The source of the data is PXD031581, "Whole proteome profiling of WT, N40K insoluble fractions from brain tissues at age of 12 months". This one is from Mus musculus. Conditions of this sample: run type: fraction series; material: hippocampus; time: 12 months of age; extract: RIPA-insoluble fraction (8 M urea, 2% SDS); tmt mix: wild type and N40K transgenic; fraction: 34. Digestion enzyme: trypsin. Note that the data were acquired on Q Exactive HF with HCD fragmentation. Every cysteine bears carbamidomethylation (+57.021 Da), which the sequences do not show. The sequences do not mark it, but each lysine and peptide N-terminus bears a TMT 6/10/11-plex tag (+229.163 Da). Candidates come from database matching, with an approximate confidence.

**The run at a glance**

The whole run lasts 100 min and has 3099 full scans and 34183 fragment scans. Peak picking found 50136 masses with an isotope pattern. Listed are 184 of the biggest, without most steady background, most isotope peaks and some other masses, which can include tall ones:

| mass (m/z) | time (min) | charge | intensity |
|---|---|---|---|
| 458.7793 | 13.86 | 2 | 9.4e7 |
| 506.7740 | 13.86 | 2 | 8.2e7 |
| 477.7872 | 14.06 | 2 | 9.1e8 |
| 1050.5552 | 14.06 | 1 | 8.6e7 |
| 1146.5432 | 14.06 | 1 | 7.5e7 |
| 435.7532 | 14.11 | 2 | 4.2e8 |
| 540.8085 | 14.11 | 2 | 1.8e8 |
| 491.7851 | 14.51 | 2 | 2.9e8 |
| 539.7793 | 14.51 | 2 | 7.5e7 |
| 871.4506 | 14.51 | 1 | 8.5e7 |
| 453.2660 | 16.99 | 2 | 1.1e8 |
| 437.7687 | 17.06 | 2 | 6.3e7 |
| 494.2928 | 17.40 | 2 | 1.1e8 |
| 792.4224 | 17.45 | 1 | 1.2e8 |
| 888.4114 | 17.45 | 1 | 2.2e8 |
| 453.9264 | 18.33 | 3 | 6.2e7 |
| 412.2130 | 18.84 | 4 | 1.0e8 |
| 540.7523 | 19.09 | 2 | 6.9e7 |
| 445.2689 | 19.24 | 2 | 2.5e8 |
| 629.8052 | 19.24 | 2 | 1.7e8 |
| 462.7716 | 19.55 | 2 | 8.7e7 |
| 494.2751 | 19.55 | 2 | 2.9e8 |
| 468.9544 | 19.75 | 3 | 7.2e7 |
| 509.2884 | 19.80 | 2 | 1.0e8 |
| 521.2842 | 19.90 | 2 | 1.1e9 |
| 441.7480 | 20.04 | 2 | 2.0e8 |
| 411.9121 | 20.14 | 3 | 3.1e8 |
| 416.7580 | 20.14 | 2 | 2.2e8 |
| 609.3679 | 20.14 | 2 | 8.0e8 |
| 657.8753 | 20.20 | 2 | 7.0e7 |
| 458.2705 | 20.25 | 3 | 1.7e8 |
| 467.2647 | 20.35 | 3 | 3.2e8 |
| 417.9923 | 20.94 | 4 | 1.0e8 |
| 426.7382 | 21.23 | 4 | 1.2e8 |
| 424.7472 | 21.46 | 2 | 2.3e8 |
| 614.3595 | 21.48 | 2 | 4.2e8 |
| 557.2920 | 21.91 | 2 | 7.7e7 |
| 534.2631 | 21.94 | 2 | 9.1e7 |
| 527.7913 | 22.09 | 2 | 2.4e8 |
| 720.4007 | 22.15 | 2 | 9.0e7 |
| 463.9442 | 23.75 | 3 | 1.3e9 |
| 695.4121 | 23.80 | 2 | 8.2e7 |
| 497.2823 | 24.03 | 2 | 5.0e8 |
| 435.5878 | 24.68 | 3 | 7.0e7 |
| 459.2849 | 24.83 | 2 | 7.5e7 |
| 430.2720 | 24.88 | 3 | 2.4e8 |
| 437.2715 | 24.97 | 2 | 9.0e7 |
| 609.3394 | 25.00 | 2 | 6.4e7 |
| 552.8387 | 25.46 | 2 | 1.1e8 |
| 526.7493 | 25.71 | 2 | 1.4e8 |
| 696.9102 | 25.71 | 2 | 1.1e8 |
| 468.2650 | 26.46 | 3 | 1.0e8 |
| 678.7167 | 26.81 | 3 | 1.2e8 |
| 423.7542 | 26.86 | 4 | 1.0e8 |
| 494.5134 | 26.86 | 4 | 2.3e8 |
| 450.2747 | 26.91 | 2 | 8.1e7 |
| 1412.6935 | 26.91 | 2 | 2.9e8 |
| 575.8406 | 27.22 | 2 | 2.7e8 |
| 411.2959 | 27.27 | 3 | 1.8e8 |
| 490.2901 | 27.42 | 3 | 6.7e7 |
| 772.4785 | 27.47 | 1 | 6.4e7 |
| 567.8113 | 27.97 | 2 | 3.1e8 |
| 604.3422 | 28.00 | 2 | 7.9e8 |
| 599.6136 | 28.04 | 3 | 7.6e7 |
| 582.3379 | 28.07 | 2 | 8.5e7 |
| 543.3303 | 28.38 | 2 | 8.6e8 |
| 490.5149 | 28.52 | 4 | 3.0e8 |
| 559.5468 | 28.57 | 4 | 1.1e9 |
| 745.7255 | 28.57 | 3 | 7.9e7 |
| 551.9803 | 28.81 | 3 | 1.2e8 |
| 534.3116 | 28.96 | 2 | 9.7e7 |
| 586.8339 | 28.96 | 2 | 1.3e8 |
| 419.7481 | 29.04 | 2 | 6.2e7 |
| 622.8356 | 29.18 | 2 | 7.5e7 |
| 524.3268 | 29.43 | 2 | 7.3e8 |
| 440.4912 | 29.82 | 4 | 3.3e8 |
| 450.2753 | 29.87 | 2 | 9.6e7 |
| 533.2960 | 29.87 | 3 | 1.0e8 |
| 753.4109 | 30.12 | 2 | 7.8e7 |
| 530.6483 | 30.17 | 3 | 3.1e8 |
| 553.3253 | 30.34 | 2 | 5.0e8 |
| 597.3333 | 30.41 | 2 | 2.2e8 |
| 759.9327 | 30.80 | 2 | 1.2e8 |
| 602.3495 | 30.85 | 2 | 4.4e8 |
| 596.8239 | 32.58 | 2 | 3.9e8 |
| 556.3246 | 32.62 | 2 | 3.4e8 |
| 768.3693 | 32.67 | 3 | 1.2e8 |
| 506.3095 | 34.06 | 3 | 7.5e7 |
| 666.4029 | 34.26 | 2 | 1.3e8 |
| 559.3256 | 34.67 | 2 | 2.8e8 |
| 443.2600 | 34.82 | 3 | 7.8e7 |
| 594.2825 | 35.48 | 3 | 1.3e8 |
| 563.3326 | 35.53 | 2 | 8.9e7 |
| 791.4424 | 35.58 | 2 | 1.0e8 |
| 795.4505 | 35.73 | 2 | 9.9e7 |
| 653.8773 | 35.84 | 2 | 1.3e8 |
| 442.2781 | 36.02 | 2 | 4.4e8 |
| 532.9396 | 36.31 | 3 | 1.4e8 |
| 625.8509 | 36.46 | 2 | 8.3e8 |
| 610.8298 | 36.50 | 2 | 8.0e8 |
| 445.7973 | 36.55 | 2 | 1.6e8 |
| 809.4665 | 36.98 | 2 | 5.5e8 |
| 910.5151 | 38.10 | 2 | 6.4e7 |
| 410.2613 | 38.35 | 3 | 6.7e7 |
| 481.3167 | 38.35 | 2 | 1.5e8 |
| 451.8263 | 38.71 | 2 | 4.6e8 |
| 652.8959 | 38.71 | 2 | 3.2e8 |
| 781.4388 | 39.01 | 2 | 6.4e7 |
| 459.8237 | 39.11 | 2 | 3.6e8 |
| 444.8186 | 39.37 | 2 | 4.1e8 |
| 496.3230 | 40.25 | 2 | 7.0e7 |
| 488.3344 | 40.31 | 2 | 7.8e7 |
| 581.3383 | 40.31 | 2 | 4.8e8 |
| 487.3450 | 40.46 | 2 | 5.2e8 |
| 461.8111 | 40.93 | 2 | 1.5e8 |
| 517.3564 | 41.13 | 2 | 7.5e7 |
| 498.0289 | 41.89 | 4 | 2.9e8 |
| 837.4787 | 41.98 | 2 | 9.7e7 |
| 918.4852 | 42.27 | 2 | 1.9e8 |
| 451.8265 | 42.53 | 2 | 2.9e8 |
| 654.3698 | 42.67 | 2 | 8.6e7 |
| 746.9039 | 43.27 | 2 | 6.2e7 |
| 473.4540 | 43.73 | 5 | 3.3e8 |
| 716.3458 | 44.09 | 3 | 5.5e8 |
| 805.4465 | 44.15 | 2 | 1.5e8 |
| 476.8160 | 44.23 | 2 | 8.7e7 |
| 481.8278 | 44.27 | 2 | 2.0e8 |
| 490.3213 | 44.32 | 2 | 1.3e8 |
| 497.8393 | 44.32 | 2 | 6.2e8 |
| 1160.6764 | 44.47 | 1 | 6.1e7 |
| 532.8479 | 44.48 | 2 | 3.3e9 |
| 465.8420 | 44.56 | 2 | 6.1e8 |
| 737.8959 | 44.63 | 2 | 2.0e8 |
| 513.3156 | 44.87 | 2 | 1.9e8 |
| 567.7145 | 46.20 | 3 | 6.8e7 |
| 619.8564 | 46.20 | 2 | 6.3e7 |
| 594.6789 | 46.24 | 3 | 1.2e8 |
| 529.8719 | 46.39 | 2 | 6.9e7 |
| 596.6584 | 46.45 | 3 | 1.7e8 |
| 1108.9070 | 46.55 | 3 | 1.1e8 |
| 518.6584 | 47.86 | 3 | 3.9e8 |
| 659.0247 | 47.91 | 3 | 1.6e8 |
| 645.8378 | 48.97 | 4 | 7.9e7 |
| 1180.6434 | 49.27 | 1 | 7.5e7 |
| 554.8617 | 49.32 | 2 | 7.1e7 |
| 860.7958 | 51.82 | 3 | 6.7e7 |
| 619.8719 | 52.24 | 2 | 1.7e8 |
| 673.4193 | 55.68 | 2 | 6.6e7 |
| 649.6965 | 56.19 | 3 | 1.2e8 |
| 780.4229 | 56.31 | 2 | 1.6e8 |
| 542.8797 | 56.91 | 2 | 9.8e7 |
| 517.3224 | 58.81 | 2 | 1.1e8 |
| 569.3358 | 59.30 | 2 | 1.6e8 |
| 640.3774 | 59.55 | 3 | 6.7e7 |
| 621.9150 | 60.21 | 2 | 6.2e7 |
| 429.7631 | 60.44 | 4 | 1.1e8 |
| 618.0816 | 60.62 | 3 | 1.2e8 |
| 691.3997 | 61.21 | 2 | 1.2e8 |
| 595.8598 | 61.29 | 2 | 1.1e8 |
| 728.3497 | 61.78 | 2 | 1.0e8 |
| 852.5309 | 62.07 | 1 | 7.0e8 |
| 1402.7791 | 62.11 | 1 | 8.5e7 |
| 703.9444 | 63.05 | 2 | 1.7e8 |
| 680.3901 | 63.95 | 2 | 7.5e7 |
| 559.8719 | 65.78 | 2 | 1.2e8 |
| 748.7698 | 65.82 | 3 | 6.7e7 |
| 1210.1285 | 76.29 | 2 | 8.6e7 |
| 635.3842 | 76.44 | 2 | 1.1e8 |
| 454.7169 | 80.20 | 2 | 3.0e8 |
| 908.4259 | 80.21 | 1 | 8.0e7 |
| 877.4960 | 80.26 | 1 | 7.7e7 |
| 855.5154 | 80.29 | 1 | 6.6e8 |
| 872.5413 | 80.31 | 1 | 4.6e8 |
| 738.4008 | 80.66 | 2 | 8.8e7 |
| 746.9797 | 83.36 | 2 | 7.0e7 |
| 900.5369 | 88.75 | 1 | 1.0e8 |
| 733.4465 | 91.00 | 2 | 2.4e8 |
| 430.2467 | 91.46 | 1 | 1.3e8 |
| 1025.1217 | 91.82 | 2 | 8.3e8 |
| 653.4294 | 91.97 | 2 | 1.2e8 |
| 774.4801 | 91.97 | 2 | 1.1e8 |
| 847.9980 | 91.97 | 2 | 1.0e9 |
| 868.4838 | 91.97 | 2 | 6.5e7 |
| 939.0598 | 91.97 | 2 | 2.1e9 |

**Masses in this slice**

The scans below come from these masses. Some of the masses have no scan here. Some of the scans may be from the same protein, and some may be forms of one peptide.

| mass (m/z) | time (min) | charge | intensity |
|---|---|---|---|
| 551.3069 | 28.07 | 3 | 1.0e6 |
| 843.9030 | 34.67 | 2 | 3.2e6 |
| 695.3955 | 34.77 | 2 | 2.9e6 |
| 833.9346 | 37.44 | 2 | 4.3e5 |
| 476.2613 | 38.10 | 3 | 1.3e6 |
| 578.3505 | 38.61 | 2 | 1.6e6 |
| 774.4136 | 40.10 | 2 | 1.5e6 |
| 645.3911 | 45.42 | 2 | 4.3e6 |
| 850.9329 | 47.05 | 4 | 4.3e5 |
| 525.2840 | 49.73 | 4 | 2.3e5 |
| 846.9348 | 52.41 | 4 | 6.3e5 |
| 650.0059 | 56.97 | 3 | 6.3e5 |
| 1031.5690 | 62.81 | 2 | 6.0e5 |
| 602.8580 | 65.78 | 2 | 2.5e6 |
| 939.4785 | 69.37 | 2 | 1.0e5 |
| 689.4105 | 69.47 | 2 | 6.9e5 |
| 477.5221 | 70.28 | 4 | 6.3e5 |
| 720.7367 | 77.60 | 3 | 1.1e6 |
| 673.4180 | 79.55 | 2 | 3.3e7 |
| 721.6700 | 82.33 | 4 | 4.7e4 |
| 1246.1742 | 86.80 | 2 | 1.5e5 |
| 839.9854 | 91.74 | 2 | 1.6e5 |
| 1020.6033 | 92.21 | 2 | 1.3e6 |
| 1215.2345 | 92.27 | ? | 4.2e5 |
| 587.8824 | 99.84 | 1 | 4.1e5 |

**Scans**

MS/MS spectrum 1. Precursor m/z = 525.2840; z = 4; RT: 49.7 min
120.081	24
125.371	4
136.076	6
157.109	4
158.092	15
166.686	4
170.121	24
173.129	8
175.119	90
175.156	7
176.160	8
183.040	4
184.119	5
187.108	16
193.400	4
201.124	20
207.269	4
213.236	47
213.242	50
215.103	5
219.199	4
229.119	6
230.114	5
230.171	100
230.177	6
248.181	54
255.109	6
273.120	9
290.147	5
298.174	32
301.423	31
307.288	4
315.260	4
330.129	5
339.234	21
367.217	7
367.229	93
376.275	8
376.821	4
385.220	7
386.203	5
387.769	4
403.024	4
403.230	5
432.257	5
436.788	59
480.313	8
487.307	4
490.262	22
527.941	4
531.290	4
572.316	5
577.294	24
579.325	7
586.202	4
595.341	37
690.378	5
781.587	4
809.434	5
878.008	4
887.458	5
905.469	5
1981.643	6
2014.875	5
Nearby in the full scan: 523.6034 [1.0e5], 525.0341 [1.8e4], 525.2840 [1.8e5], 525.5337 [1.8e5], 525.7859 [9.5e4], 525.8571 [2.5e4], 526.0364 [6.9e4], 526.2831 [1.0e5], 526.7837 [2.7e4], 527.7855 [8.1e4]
Sequences that fit:
#1 HLDVDLDRQSLSSIDR [99%]
Source protein: Brefeldin A-inhibited guanine nucleotide-exchange protein 2 (Arfgef2, A2A5R2)
Ions assigned: 230.171 cleaved tag, 367.229 b_1, 175.119 y_1, 595.341 b_3, 298.174 b_3^2, 577.294 y_5, 490.262 y_4, 339.234 a_1, 201.124 SL internal, 187.108 DV-CO internal, 158.092 y_1-NH3, 273.120 y_2-NH3, 173.129 SL-CO internal, 480.313 b_2, 385.220 y_3-H2O, 229.119 LD internal, 386.203 y_3-NH3, 403.230 y_3, 215.103 DV internal, 887.458 y_8-H2O, 330.129 DVD internal, 184.119 b_1^2, 905.469 y_8, 809.434 b_5, 690.378 y_6, 290.147 y_2, 531.290 y_9^2, 157.109 y_1-H2O

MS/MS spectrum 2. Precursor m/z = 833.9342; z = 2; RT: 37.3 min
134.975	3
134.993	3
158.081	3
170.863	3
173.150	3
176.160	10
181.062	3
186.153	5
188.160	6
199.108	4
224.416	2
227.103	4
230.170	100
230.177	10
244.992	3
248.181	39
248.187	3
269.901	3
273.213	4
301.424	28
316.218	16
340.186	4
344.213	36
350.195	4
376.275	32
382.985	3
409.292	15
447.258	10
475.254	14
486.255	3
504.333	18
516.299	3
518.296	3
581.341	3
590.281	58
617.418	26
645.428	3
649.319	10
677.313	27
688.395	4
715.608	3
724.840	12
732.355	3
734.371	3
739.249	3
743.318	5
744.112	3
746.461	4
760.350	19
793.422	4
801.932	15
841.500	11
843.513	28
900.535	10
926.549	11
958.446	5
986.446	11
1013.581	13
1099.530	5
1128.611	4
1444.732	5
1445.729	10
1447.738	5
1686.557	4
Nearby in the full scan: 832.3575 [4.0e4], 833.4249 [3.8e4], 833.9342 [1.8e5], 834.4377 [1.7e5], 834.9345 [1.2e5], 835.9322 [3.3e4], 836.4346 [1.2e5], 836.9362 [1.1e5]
Sequences that fit:
#1 NMDSM[Oxidation]PELQK [99%]
Source protein: Regulator of nonsense transcripts 1 (Upf1, Q9EPU0)
Ions assigned: 230.170 cleaved tag, 590.281 b_3, 344.213 b_1, 376.275 y_1, 843.513 y_5, 677.313 b_4, 617.418 y_3, 760.350 b_5-CH4SO, 504.333 y_2, 316.218 a_1, 801.932 p-CH4SO^2, 475.254 b_2, 1013.581 y_7-CH4SO, 926.549 y_6-CH4SO, 986.446 b_7-CH4SO, 447.258 a_2, 649.319 a_4, 1099.530 b_8-CH4SO, 340.186 PEL internal, 746.461 y_4, 1128.611 y_8-CH4SO

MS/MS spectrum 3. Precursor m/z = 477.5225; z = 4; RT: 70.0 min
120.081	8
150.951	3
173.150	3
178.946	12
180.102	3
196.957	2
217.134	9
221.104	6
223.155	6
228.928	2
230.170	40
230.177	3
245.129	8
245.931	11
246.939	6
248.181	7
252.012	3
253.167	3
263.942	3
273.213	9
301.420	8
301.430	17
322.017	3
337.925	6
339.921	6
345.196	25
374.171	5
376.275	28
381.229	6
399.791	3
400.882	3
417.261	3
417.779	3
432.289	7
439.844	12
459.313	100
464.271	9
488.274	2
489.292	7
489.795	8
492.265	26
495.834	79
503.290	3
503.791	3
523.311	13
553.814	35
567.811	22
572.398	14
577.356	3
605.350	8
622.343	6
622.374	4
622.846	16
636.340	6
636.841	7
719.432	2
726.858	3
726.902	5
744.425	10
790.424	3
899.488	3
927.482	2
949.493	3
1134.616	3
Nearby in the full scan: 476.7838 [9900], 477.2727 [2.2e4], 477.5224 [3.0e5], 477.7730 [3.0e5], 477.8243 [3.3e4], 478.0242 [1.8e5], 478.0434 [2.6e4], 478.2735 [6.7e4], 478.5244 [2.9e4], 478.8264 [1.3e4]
Sequences that fit:
#1 DFLRPFEHIM[Oxidation]K [99%]
Source protein: Brefeldin A-inhibited guanine nucleotide-exchange protein 2 (Arfgef2, A2A5R2) (or a close relative)
Ions assigned: 459.313 y_2-CH4SO, 230.170 cleaved tag, 376.275 y_1, 492.265 b_2, 345.196 b_1, 567.811 b_7^2, 572.398 y_3-CH4SO, 523.311 y_2, 744.425 b_4-NH3, 464.271 a_2, 605.350 b_3, 120.081 immonium F, 636.841 b_8^2+i, 636.340 b_8^2, 381.229 b_4^2, 374.171 PFE internal, 417.261 FLR internal, 503.791 b_6^2+i, 503.290 b_6^2, 577.356 a_3, 1134.616 b_7

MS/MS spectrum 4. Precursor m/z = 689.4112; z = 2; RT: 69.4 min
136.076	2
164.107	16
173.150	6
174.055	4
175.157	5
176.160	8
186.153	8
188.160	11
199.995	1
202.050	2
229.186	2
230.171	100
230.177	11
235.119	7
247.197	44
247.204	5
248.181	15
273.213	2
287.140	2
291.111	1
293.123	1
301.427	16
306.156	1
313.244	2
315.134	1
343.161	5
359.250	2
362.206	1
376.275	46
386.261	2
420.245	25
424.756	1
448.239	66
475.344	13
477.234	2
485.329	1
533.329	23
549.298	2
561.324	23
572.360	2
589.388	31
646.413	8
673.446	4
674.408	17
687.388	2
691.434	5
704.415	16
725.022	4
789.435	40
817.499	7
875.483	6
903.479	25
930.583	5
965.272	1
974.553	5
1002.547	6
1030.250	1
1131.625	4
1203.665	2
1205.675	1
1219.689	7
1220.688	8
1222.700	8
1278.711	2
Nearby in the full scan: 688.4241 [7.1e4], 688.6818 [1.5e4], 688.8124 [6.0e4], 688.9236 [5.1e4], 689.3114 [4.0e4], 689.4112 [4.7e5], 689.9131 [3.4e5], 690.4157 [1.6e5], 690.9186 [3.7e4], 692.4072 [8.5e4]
Sequences that fit:
#1 W[Dioxidation]LLDNVK [90%]
Source protein: Glycerol kinase (Gk, Q64516)
Ions assigned: 230.171 cleaved tag, 448.239 b_1, 376.275 y_1, 789.435 b_4, 589.388 y_3, 903.479 b_5, 420.245 a_1, 533.329 a_2, 561.324 b_2, 674.408 b_3, 704.415 y_4, 475.344 y_2, 646.413 a_3, 817.499 y_5, 1002.547 b_6, 875.483 a_5, 930.583 y_6, 343.161 LDN internal, 974.553 a_6, 572.360 y_3-NH3, 359.250 y_1-NH3, 687.388 y_4-NH3

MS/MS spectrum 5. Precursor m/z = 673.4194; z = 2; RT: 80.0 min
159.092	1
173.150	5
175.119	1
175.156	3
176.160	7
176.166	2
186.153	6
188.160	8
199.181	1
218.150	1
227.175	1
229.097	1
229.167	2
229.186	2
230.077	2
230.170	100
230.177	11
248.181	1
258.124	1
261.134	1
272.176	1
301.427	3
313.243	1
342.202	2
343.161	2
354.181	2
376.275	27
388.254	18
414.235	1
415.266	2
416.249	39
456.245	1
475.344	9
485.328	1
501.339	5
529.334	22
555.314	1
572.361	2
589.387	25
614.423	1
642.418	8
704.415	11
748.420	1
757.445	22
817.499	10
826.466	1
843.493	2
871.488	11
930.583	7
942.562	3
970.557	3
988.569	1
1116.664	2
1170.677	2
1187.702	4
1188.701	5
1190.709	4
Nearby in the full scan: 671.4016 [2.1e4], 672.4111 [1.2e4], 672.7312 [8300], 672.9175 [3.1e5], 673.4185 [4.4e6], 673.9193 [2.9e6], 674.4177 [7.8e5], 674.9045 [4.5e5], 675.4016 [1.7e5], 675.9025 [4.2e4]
Against scan 4, this peptide measures about 31.98 Da lighter. The peaks in common include scan 4's y_1, y_2, y_3, y_4, y_5 and y_6. Moved by the same mass: scan 4's b_1 to 416.249, b_2 to 529.334, b_3 to 642.418, b_4 to 757.445, b_5 to 871.488.
Sequences that fit:
#1 WLLDNVK [99%]
Source protein: Glycerol kinase (Gk, Q64516)
Ions assigned: 230.170 cleaved tag, 416.249 b_1, 376.275 y_1, 589.387 y_3, 529.334 b_2, 757.445 b_4, 388.254 a_1, 871.488 b_5, 704.415 y_4, 817.499 y_5, 475.344 y_2, 642.418 b_3, 930.583 y_6, 501.339 a_2, 970.557 b_6, 942.562 a_6, 230.077 DN internal, 843.493 a_5, 572.361 y_3-NH3, 343.161 LDN internal, 342.202 LLD internal, 614.423 a_3, 199.181 LL-CO internal, 159.092 immonium W, 227.175 LL internal, 456.245 LLDN internal

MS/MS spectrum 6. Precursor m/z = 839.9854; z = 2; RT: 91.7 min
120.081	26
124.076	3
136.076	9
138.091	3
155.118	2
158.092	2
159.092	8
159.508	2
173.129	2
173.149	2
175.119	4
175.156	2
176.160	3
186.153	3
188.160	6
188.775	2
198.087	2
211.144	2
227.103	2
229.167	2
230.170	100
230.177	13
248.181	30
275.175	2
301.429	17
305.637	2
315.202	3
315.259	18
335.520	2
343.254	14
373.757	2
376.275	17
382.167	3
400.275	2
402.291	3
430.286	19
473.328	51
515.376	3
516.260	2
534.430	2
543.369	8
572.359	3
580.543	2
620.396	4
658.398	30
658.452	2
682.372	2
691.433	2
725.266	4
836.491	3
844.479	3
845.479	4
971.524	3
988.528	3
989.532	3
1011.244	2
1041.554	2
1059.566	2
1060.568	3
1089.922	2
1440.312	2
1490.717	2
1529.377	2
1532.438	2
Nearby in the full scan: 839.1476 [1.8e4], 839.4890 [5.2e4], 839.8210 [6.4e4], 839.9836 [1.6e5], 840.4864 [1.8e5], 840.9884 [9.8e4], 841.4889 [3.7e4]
Sequences that fit:
#1 LSIDWGSAFPK [99%]
Source protein: 2-(3-amino-3-carboxypropyl)histidine synthase subunit 1 (Dph1, Q5NCQ5)
Ions assigned: 230.170 cleaved tag, 473.328 y_2, 658.398 b_4, 120.081 immonium F, 430.286 b_2, 315.259 a_1, 376.275 y_1, 343.254 b_1, 159.092 immonium W, 543.369 b_3, 620.396 y_3, 989.532 b_7+i, 402.291 a_2, 515.376 a_3, 988.528 b_7, 844.479 b_5, 1060.568 b_8+i, 1041.554 b_8-H2O, 1059.566 b_8, 691.433 y_4

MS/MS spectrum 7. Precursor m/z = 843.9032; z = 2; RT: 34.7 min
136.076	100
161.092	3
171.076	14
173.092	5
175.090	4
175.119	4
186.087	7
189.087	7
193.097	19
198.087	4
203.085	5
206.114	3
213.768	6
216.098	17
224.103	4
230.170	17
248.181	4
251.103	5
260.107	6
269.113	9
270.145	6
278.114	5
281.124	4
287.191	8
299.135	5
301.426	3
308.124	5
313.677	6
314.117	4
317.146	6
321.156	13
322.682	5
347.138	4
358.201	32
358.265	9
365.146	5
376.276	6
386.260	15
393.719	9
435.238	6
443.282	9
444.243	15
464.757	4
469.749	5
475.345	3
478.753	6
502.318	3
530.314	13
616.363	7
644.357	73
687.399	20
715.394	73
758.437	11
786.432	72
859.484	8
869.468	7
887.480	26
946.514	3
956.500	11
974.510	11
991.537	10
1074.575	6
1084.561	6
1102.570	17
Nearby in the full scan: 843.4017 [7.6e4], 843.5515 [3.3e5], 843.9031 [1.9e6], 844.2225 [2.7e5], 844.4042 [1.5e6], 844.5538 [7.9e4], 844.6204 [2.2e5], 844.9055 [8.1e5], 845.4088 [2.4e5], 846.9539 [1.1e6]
Sequences that fit:
#1 GVGSNAATSQMAGGYS [99%]
Source protein: Plasmolipin (Pllp, Q9DCU2)
Ions assigned: 136.076 immonium Y, 644.357 b_5, 715.394 b_6, 786.432 b_7, 887.480 b_8, 687.399 a_6, 216.098 SQ internal, 1102.570 b_10, 230.170 cleaved tag, 386.260 b_2, 171.076 TS-H2O internal, 530.314 b_4, 956.500 b_9-H2O, 758.437 a_7, 974.510 b_9, 269.113 y_2, 443.282 b_3, 358.265 a_2, 287.191 b_1, 859.484 a_8, 616.363 a_5, 189.087 TS internal, 869.468 b_8-H2O, 186.087 NA internal, 260.107 QM internal, 1074.575 a_10, 317.146 TSQ internal, 1084.561 b_10-H2O, 308.124 y_3-H2O, 251.103 y_2-H2O, 299.135 TSQ-H2O internal, 203.085 MA internal, 278.114 GGY internal, 173.092 AT internal, 365.146 y_4-H2O, 198.087 SQ-H2O internal, 175.090 MA-CO internal, 347.138 SQM internal, 161.092 TS-CO internal, 502.318 a_4, 946.514 a_9

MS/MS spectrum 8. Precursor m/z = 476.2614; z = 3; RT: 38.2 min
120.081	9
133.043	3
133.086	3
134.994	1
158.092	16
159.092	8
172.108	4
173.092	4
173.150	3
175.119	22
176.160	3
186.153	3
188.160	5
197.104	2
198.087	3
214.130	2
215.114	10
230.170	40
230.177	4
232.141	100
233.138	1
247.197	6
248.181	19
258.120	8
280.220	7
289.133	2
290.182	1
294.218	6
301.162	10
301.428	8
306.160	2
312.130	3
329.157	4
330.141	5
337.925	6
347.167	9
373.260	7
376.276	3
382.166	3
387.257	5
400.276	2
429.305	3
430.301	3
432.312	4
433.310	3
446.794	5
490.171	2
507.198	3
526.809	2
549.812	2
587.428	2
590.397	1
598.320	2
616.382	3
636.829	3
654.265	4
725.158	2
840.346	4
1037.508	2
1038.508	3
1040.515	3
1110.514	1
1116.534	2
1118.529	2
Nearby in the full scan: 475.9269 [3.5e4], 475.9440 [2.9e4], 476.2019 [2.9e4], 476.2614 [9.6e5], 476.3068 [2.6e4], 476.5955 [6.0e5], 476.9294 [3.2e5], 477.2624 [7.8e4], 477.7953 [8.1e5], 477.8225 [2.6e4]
Sequences that fit:
#1 KWFCN[Deamidated]GR [99%]
Source protein: Regulator of nonsense transcripts 1 (Upf1, Q9EPU0)
Ions assigned: 232.141 y_2, 230.170 cleaved tag, 175.119 y_1, 158.092 y_1-NH3, 215.114 y_2-NH3, 347.167 y_3, 120.081 immonium F, 159.092 immonium W, 294.218 b_1^2, 387.257 b_2^2, 330.141 y_3-NH3, 840.346 y_6, 329.157 y_3-H2O, 654.265 y_5, 507.198 y_4, 133.043 immonium C(cam), 598.320 b_5^2, 490.171 y_4-NH3, 587.428 b_1, 214.130 y_2-H2O

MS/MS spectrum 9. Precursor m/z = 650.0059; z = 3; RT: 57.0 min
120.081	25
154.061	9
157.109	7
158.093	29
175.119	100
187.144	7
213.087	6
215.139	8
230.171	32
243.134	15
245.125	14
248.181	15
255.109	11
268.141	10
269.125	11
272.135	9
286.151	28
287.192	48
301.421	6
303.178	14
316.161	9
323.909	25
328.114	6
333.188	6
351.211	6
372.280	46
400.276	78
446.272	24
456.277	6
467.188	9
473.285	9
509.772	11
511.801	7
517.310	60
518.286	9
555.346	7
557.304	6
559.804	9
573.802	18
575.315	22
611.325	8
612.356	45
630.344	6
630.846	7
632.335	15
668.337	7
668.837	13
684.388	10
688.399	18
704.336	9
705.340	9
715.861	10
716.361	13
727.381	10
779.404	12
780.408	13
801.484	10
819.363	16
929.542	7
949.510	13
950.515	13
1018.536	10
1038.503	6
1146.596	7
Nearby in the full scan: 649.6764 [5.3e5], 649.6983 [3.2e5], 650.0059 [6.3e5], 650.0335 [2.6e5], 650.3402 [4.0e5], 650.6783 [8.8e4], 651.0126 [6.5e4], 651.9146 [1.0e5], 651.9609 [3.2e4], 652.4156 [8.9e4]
Sequences that fit:
#1 GIPDDRDGLFDTIQR at M+1 [75%]
#2 GIPDDR[Deamidated]DGLFDTIQR [10%]
The extra dalton could be deamidation or an isotope peak.
Source protein: Ubiquitin carboxyl-terminal hydrolase 9X (Usp9x, P70398)
Ions assigned (top candidate): 175.119 y_1, 400.276 b_2, 517.310 y_4, 287.192 b_1, 372.280 a_2, 612.356 b_4, 230.171 cleaved tag, 158.093 y_1-NH3, 286.151 y_2-NH3, 120.081 immonium F, 632.335 y_5, 303.178 y_2, 716.361 b_11^2+i, 668.837 y_11^2+i, 950.515 y_8+i, 949.510 y_8, 780.408 y_6+i, 779.404 y_6, 727.381 b_5, 715.861 b_11^2, 272.135 DR internal, 215.139 TI internal, 668.337 y_11^2, 157.109 y_1-H2O, 187.144 TI-CO internal, 328.114 PDD internal, 213.087 PD internal, 1038.503 b_8-NH3

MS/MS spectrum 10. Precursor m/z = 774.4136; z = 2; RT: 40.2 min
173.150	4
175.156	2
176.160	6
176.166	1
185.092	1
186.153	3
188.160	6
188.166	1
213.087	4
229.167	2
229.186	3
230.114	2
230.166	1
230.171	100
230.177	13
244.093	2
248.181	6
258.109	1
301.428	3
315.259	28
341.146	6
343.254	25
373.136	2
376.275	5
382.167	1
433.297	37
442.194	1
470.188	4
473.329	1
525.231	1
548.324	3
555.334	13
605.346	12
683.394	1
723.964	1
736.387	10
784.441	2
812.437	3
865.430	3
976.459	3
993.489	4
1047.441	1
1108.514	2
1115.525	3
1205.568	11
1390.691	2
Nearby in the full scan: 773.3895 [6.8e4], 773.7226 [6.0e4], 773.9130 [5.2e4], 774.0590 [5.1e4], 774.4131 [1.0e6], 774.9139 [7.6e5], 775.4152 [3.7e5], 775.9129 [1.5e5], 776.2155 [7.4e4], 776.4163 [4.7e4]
Sequences that fit:
#1 LPDQEMGDGK [99%]
Source protein: Brefeldin A-inhibited guanine nucleotide-exchange protein 2 (Arfgef2, A2A5R2)
Ions assigned: 230.171 cleaved tag, 433.297 y_2, 315.259 a_1, 343.254 b_1, 555.334 b_3, 605.346 y_4, 1205.568 y_9, 736.387 y_5, 341.146 PDQ internal, 376.275 y_1, 213.087 PD internal, 470.188 PDQE internal, 993.489 y_7, 548.324 y_3, 812.437 b_5, 976.459 y_7-NH3, 865.430 y_6, 1115.525 b_8, 230.114 QE-CO internal, 784.441 a_5, 373.136 DQE internal, 244.093 DQ internal, 1108.514 y_8, 185.092 PD-CO internal, 258.109 QE internal, 683.394 b_4

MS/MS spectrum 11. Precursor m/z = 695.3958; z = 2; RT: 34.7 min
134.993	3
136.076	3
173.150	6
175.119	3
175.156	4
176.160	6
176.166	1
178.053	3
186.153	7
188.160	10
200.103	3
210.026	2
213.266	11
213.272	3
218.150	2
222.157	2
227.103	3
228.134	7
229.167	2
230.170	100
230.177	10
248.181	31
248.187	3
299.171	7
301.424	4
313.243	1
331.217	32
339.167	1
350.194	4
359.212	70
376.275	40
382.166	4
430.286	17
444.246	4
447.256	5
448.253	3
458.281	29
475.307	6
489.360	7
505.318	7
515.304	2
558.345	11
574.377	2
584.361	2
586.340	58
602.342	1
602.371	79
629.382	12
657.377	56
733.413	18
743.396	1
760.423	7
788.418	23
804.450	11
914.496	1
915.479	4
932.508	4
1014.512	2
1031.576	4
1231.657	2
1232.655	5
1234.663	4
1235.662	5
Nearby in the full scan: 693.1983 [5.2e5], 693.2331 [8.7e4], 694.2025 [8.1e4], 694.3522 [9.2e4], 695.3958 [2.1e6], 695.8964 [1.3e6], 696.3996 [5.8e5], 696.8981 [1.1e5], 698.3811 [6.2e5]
Sequences that fit:
#1 EVQAMPEK [99%]
Source protein: Intermembrane lipid transfer protein VPS13C (Vps13c, Q8BX70)
Ions assigned: 230.170 cleaved tag, 602.371 y_3, 359.212 b_1, 586.340 b_3, 657.377 b_4, 376.275 y_1, 331.217 a_1, 458.281 b_2, 788.418 b_5, 733.413 y_4, 430.286 a_2, 629.382 a_4, 804.450 y_5, 558.345 a_3, 760.423 a_5, 299.171 VQA internal, 505.318 y_2, 228.134 VQ internal, 915.479 y_6-NH3, 1031.576 y_7, 932.508 y_6, 200.103 QA internal, 227.103 PE internal, 1014.512 b_7, 584.361 y_3-H2O, 914.496 y_6-H2O

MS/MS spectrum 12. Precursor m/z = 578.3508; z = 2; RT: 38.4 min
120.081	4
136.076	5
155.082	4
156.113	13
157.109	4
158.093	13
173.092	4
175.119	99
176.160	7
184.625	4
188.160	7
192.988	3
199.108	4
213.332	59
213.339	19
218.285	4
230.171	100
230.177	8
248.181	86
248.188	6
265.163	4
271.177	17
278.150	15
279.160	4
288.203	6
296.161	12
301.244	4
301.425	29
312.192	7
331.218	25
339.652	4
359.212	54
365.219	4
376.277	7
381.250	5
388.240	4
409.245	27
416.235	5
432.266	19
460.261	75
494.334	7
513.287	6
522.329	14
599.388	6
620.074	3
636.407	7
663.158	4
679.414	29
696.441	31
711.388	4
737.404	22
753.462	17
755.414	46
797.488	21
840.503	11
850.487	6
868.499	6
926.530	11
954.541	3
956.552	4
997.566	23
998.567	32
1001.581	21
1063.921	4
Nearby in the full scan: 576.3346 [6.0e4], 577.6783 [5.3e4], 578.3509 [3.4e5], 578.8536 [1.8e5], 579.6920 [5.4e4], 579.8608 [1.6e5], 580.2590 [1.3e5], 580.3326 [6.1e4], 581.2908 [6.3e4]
Sequences that fit:
#1 ETPPTLIR [99%]
Source protein: V-type proton ATPase 116 kDa subunit a 2 (Atp6v0a2, P15920)
Ions assigned: 230.171 cleaved tag, 175.119 y_1, 460.261 b_2, 359.212 b_1, 755.414 b_5, 696.441 y_6, 679.414 y_6-NH3, 409.245 PPTL internal, 331.218 a_1, 737.404 b_5-H2O, 797.488 y_7, 432.266 a_2, 271.177 y_2-NH3, 278.150 TPP-H2O internal, 522.329 PPTLI internal, 158.093 y_1-NH3, 296.161 TPP internal, 840.503 a_6, 312.192 PTL internal, 288.203 y_2, 599.388 y_5, 868.499 b_6, 850.487 b_6-H2O, 199.108 TP internal, 157.109 y_1-H2O

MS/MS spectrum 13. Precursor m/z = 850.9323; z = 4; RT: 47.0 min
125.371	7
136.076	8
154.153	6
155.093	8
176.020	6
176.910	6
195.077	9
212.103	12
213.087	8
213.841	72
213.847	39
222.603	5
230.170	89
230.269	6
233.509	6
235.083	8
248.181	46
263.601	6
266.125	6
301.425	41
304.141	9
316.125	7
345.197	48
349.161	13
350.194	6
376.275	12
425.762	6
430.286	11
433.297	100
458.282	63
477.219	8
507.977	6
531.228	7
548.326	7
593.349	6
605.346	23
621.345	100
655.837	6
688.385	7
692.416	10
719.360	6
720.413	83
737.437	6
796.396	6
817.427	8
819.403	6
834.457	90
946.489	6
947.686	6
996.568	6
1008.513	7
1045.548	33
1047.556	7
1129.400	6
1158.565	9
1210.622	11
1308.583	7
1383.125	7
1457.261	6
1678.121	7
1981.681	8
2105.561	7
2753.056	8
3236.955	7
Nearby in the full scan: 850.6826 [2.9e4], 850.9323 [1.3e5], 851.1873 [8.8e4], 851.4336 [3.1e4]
Sequences that fit:
#1 DLYVNPNHQATLGQERLPDQEM[Oxidation]GDGK at M+1 [60%]
#2 DLYVNPNHQATLGQERLP[Oxidation]DQEMGDGK at M+1 [25%]
Too few site-determining ions to place the modification firmly.
Source protein: Brefeldin A-inhibited guanine nucleotide-exchange protein 2 (Arfgef2, A2A5R2)
Ions assigned (top candidate): 621.345 b_3, 433.297 y_2, 834.457 b_5, 230.170 cleaved tag, 720.413 b_4, 458.282 b_2, 345.197 b_1, 1045.548 b_7, 605.346 y_4, 349.161 PNH internal, 212.103 NP internal, 376.275 y_1, 430.286 a_2, 692.416 a_4, 136.076 immonium Y, 817.427 b_5-NH3, 477.219 PNHQ internal, 213.087 PD internal, 688.385 y_5-CH4SO, 548.326 y_3, 266.125 HQ internal, 655.837 b_9^2, 593.349 a_3

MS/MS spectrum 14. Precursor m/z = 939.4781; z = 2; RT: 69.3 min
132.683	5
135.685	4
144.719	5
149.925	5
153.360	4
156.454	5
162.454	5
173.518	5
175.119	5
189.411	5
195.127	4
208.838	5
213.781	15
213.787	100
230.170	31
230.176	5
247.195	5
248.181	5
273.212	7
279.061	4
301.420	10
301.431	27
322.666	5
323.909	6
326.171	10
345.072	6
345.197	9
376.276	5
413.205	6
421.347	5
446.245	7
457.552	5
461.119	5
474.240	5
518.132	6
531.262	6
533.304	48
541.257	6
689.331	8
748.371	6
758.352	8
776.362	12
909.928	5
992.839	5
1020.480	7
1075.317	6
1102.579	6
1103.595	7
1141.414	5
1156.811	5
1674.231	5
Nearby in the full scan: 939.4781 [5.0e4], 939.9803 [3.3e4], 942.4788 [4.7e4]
Sequences that fit:
#1 DEGSASPFPLDSLASR [99%]
Source protein: Stonin-1 (Ston1, Q8CDJ8)
Ions assigned: 533.304 y_5, 230.170 cleaved tag, 776.362 b_6, 326.171 PLD internal, 345.197 b_1, 689.331 b_5, 758.352 b_6-H2O, 1020.480 b_8, 446.245 a_2, 748.371 a_6, 531.262 b_3, 1102.579 y_10, 413.205 PLDS internal, 175.119 y_1, 474.240 b_2

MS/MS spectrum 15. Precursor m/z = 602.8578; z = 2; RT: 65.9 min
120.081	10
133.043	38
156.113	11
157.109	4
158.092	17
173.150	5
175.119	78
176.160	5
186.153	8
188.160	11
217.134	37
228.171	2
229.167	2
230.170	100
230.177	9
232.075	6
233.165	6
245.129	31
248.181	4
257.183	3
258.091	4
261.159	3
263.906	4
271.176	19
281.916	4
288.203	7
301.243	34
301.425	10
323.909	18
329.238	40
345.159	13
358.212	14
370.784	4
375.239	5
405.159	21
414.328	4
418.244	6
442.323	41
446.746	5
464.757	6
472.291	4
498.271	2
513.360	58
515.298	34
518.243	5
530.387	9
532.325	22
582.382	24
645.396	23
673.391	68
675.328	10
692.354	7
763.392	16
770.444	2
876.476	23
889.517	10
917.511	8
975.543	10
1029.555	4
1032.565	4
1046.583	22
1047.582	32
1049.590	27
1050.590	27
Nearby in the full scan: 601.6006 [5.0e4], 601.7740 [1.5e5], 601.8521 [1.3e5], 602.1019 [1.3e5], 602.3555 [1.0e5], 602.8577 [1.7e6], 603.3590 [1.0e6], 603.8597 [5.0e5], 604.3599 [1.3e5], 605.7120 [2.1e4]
Sequences that fit:
#1 VLACPFLR [99%]
Source protein: Intermembrane lipid transfer protein VPS13C (Vps13c, Q8BX70)
Ions assigned: 230.170 cleaved tag, 175.119 y_1, 673.391 b_4, 513.360 b_3, 442.323 b_2, 329.238 b_1, 133.043 immonium C(cam), 217.134 PF-CO internal, 301.243 a_1, 515.298 y_4-NH3, 245.129 PF internal, 645.396 a_4, 876.476 y_7, 532.325 y_4, 405.159 CPF internal, 271.176 y_2-NH3, 158.092 y_1-NH3, 763.392 y_6, 358.212 PFL internal, 345.159 LAC internal, 675.328 y_5-NH3, 889.517 a_6, 120.081 immonium F, 917.511 b_6, 692.354 y_5, 288.203 y_2, 418.244 y_3-NH3, 232.075 AC internal, 233.165 FL-CO internal, 518.243 CPFL internal, 258.091 CP internal, 414.328 a_2, 157.109 y_1-H2O, 261.159 FL internal, 770.444 b_5

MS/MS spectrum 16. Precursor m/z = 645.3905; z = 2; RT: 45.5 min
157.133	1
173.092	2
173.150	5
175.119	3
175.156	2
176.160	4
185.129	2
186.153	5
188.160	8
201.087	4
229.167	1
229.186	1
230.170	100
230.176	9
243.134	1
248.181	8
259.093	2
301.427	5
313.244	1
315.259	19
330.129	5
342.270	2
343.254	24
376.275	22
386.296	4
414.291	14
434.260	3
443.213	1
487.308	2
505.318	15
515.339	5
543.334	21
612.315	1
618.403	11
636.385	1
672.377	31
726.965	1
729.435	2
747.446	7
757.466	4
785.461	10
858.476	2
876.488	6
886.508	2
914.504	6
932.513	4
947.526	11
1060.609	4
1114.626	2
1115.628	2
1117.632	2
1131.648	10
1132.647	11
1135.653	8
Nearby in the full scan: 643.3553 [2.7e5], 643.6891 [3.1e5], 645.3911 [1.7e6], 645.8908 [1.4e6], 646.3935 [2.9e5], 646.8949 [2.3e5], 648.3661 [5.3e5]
Sequences that fit:
#1 LAEEIEK [99%]
Source protein: Liprin-alpha-2 (Ppfia2, Q8BSS9) (or a close relative)
Ions assigned: 230.170 cleaved tag, 672.377 b_4, 343.254 b_1, 376.275 y_1, 543.334 b_3, 315.259 a_1, 505.318 y_2, 414.291 b_2, 947.526 y_6, 618.403 y_3, 785.461 b_5, 747.446 y_4, 914.504 b_6, 876.488 y_5, 330.129 AEE internal, 515.339 a_3, 386.296 a_2, 757.466 a_5, 201.087 AE internal, 729.435 y_4-H2O, 259.093 EE internal, 886.508 a_6, 858.476 y_5-H2O, 487.308 y_2-H2O, 173.092 AE-CO internal, 243.134 EI internal, 636.385 p-H2O^2, 443.213 AEEI internal

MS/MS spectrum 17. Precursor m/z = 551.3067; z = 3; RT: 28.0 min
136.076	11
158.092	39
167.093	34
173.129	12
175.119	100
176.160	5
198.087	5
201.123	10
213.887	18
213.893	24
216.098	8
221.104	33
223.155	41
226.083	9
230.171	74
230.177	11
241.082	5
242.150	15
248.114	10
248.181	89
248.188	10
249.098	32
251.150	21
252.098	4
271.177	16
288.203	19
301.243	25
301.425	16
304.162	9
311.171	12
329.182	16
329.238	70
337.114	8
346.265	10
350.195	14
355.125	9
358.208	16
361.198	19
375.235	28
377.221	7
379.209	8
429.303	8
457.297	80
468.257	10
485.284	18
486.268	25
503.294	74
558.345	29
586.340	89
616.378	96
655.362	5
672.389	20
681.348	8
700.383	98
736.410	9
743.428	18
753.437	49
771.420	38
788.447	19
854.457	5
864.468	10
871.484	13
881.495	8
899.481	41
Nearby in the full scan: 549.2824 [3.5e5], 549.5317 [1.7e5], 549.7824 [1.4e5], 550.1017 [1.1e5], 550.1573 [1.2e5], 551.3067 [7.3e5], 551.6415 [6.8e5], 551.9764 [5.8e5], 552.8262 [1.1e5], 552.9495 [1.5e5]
Sequences that fit:
#1 VQENAQHIQSLR [99%]
Source protein: NOC2 like nucleolar associated transcriptional repressor (Noc2l, J3QK52)
Ions assigned: 175.119 y_1, 700.383 b_4, 616.378 y_5, 586.340 b_3, 457.297 b_2, 230.171 cleaved tag, 503.294 y_4, 329.238 b_1, 753.437 y_6, 223.155 HI-CO internal, 899.481 b_6, 158.092 y_1-NH3, 771.420 b_5, 558.345 a_3, 375.235 y_3, 301.243 a_1, 486.268 y_4-NH3, 251.150 HI internal, 672.389 a_4, 288.203 y_2, 743.428 a_5, 485.284 y_4-H2O, 271.177 y_2-NH3, 329.182 IQS internal, 358.208 y_3-NH3, 242.150 IQ internal, 871.484 a_6, 311.171 IQS-H2O internal, 173.129 SL-CO internal, 864.468 y_7-NH3, 201.123 SL internal, 468.257 y_8-NH3^2, 736.410 y_6-NH3, 216.098 QS internal, 379.209 QHI internal, 881.495 y_7, 429.303 a_2, 377.221 y_6^2, 198.087 QS-H2O internal

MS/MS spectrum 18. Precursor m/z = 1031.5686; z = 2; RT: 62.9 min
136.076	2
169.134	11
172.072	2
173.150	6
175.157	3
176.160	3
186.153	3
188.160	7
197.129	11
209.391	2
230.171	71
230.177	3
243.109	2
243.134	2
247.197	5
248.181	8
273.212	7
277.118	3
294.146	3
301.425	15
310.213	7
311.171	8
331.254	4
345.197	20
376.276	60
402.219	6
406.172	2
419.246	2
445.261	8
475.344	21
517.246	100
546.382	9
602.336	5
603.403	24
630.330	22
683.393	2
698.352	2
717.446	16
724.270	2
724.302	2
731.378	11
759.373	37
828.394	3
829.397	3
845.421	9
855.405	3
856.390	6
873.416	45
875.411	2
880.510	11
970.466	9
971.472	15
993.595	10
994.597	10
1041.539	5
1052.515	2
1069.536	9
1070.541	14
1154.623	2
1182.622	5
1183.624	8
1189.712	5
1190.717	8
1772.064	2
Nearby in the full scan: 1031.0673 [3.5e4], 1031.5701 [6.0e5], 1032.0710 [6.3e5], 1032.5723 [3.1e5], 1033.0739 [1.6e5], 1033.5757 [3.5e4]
Sequences that fit:
#1 DGDLENPVLYNGAVK [99%]
Source protein: Endoplasmic reticulum resident protein 29 (Erp29, P57759)
Ions assigned: 517.246 b_3, 230.171 cleaved tag, 376.276 y_1, 873.416 b_6, 759.373 b_5, 603.403 y_4, 630.330 b_4, 475.344 y_2, 345.197 b_1, 717.446 y_5, 880.510 y_6, 731.378 a_5, 169.134 PV-CO internal, 197.129 PV internal, 994.597 y_7+i, 993.595 y_7, 970.466 b_7, 1069.536 b_8, 845.421 a_6, 546.382 y_3, 311.171 NPV internal, 310.213 PVL internal, 856.390 b_6-NH3, 402.219 b_2, 1041.539 a_8, 1182.622 b_9, 1189.712 y_9, 602.336 a_4, 855.405 b_6-H2O, 1052.515 b_8-NH3, 243.134 LE internal, 406.172 YNGA internal, 1154.623 a_9, 136.076 immonium Y, 172.072 NG internal, 243.109 NGA internal

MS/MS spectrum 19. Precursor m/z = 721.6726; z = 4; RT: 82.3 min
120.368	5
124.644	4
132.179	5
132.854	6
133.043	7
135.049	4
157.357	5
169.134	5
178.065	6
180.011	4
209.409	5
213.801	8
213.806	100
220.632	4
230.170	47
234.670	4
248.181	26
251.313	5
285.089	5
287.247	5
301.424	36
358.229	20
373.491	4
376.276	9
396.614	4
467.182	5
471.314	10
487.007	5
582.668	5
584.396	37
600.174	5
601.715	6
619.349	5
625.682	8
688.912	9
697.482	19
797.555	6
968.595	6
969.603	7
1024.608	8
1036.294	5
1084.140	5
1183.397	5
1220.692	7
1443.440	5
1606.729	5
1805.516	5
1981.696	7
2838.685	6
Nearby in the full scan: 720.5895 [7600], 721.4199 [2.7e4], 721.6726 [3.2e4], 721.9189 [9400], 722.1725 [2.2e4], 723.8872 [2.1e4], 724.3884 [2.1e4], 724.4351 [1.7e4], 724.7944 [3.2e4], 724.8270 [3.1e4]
Sequences that fit:
#1 QLILVGDHCQLGPVVMCKK at M+1 [90%]
Source protein: Regulator of nonsense transcripts 1 (Upf1, Q9EPU0)
Ions assigned: 230.170 cleaved tag, 584.396 b_3, 358.229 b_1, 697.482 b_4, 471.314 b_2, 376.276 y_1, 688.912 y_8^2, 1024.608 y_4, 969.603 b_7+i, 133.043 immonium C(cam), 968.595 b_7

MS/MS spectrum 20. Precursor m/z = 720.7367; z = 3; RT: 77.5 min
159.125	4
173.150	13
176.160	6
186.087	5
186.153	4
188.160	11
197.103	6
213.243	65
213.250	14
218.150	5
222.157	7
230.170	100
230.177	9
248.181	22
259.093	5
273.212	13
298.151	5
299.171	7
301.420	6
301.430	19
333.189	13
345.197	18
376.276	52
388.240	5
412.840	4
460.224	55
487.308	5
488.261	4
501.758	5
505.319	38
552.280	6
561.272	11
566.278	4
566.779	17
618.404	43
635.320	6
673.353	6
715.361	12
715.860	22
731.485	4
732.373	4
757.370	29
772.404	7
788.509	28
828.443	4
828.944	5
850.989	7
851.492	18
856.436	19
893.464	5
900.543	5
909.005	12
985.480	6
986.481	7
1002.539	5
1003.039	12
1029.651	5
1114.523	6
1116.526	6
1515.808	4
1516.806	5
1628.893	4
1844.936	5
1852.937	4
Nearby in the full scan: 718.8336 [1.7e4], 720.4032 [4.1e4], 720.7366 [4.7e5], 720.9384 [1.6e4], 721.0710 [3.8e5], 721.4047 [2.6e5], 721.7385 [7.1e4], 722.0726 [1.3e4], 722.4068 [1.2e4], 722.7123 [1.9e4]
Sequences that fit:
#1 DDTGRVEELQGLLEK [99%]
Source protein: a variant or close relative of Liprin-alpha-2 (Ppfia2, Q8BSS9)
Ions assigned: 230.170 cleaved tag, 460.224 b_2, 376.276 y_1, 618.404 y_3, 505.319 y_2, 757.370 b_5-NH3, 788.509 y_5, 715.860 b_11^2+i, 856.436 b_6-NH3, 345.197 b_1, 715.361 b_11^2, 561.272 b_3, 986.481 b_7-NH3+i, 299.171 LQG internal, 850.989 y_13^2, 985.480 b_7-NH3, 1114.523 b_8-NH3, 259.093 EE internal, 828.944 b_13^2+i, 1029.651 y_7, 501.758 b_7^2, 487.308 y_2-H2O, 186.087 QG internal, 731.485 y_4, 828.443 b_13^2, 566.278 b_8^2

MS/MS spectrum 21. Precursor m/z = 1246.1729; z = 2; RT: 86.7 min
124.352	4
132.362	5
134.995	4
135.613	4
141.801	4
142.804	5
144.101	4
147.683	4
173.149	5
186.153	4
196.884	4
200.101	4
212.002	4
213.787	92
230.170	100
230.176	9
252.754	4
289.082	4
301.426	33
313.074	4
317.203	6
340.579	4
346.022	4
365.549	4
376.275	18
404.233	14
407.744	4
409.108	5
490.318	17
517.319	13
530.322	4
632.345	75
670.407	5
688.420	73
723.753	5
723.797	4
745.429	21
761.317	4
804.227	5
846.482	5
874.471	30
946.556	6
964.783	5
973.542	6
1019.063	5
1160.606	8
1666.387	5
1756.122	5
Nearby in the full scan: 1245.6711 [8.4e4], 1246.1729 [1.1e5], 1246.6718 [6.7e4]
Sequences that fit:
#1 SSLDLEVGEIASDGSIPTNK at M+1 [99%]
Source protein: Intermembrane lipid transfer protein VPS13C (Vps13c, Q8BX70)
Ions assigned: 230.170 cleaved tag, 632.345 b_4, 688.420 y_4, 874.471 b_6, 745.429 b_5, 376.275 y_1, 490.318 y_2, 404.233 b_2, 517.319 b_3, 973.542 b_7, 317.203 b_1, 670.407 y_4-H2O, 846.482 a_6

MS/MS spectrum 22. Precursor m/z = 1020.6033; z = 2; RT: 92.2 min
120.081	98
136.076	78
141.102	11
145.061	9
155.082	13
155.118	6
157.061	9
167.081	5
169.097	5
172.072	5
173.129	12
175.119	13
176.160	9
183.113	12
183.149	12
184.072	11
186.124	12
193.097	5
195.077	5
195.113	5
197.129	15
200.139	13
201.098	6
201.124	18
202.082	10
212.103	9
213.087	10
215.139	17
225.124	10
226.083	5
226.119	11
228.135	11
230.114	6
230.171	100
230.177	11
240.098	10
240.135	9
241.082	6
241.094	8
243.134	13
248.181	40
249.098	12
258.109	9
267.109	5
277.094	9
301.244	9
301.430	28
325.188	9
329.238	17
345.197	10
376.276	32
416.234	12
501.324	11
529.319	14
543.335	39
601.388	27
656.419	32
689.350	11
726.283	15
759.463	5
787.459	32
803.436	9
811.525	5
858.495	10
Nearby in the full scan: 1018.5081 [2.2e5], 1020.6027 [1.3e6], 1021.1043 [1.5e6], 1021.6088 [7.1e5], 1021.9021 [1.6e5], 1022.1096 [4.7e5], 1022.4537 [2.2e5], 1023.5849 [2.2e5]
Sequences that fit:
#1 DALCLINSIPLPQK [90%]
Source protein: Intermembrane lipid transfer protein VPS13C (Vps13c, Q8BX70)
Ions assigned: 230.171 cleaved tag, 376.276 y_1, 601.388 y_3, 529.319 b_3, 416.234 b_2, 689.350 b_4, 501.324 a_3, 345.197 b_1, 811.525 y_5

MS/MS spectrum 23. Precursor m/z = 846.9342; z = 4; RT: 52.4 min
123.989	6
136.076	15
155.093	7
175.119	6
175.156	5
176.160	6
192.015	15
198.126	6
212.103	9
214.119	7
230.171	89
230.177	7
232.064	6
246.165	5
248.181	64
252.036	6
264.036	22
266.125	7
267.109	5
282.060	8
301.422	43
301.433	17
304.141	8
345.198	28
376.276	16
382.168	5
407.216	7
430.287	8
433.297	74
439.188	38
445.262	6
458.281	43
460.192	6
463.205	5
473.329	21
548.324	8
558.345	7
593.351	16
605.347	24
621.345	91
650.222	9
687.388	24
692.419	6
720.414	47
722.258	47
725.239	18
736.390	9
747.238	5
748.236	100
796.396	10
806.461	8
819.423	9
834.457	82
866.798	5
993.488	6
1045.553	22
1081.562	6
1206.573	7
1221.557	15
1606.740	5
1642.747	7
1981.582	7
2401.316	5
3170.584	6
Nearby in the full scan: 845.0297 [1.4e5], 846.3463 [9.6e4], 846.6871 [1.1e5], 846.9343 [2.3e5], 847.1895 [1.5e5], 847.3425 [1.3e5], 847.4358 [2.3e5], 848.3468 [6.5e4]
Sequences that fit:
#1 DLYVNPNHQATLGQERLPDQEMGDGK at M+1 [85%]
Source protein: Brefeldin A-inhibited guanine nucleotide-exchange protein 2 (Arfgef2, A2A5R2)
Ions assigned: 621.345 b_3, 230.171 cleaved tag, 834.457 b_5, 433.297 y_2, 720.414 b_4, 458.281 b_2, 345.198 b_1, 605.347 y_4, 1045.553 b_7, 593.351 a_3, 376.276 y_1, 136.076 immonium Y, 736.390 y_5, 806.461 a_5, 430.287 a_2, 548.324 y_3, 1081.562 b_17-NH3^2, 993.488 y_7, 692.419 a_4, 463.205 NPNH internal

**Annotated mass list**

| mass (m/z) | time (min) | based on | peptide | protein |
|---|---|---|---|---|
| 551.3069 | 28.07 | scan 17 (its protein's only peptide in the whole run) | VQENAQHIQSLR | Noc2l (rests on one peptide) |
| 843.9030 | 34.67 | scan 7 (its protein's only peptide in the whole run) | GVGSNAATSQMAGGYS | Pllp (rests on one peptide) |
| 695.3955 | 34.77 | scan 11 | EVQAMPEK | Vps13c |
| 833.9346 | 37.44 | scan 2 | NMDSM[Oxidation]PELQK | Upf1 |
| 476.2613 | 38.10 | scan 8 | KWFCN[Deamidated]GR | Upf1 |
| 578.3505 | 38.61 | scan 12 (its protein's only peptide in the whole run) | ETPPTLIR | Atp6v0a2 (rests on one peptide) |
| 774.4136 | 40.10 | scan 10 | LPDQEMGDGK | Arfgef2 |
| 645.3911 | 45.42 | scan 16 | LAEEIEK | Ppfia2 (or a close relative) |
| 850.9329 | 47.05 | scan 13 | DLYVNPNHQATLGQERLPDQEM[Oxidation]GDGK at M+1 (site uncertain) | Arfgef2 |
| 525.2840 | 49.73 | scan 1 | HLDVDLDRQSLSSIDR | Arfgef2 |
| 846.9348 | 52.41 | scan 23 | DLYVNPNHQATLGQERLPDQEMGDGK at M+1 | Arfgef2 |
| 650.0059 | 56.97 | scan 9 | GIPDDRDGLFDTIQR at M+1 (uncertain) | Usp9x |
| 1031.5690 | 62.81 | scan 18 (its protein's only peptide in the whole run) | DGDLENPVLYNGAVK | Erp29 (rests on one peptide) |
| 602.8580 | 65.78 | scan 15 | VLACPFLR | Vps13c |
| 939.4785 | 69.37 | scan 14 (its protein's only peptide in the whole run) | DEGSASPFPLDSLASR | Ston1 (rests on one peptide) |
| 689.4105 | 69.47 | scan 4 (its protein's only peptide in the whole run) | W[Dioxidation]LLDNVK | Gk (rests on one peptide) |
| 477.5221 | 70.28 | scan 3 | DFLRPFEHIM[Oxidation]K | Arfgef2 (or a close relative) |
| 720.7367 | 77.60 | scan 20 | DDTGRVEELQGLLEK | a variant or close relative of Ppfia2 |
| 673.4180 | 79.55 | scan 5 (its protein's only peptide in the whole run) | WLLDNVK | Gk (rests on one peptide) |
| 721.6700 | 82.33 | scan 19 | QLILVGDHCQLGPVVMCKK at M+1 | Upf1 |
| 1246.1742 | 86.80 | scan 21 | SSLDLEVGEIASDGSIPTNK at M+1 | Vps13c |
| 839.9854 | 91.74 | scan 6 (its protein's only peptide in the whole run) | LSIDWGSAFPK | Dph1 (rests on one peptide) |
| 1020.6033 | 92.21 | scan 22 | DALCLINSIPLPQK | Vps13c |
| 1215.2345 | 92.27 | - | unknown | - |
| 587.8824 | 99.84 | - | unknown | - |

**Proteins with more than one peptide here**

- Scans 1, 3, 10, 13 and 23: 4 peptides of Brefeldin A-inhibited guanine nucleotide-exchange protein 2 (Arfgef2, A2A5R2). These scans cover residues 587-612, 1189-1199 and 1509-1524 of its 1792 residues. 1 of the peptides could also come from a close relative.
- Scans 2, 8 and 19: 3 peptides of Regulator of nonsense transcripts 1 (Upf1, Q9EPU0). These scans cover residues 137-143, 573-582 and 662-680 of its 1124 residues.
- Scans 11, 15, 21 and 22: 4 peptides of Intermembrane lipid transfer protein VPS13C (Vps13c, Q8BX70). These scans cover residues 823-836, 1054-1061, 2151-2158 and 2873-2892 of its 3748 residues.
- Scans 16 and 20: 2 peptides of Liprin-alpha-2 (Ppfia2, Q8BSS9) or of its close relatives.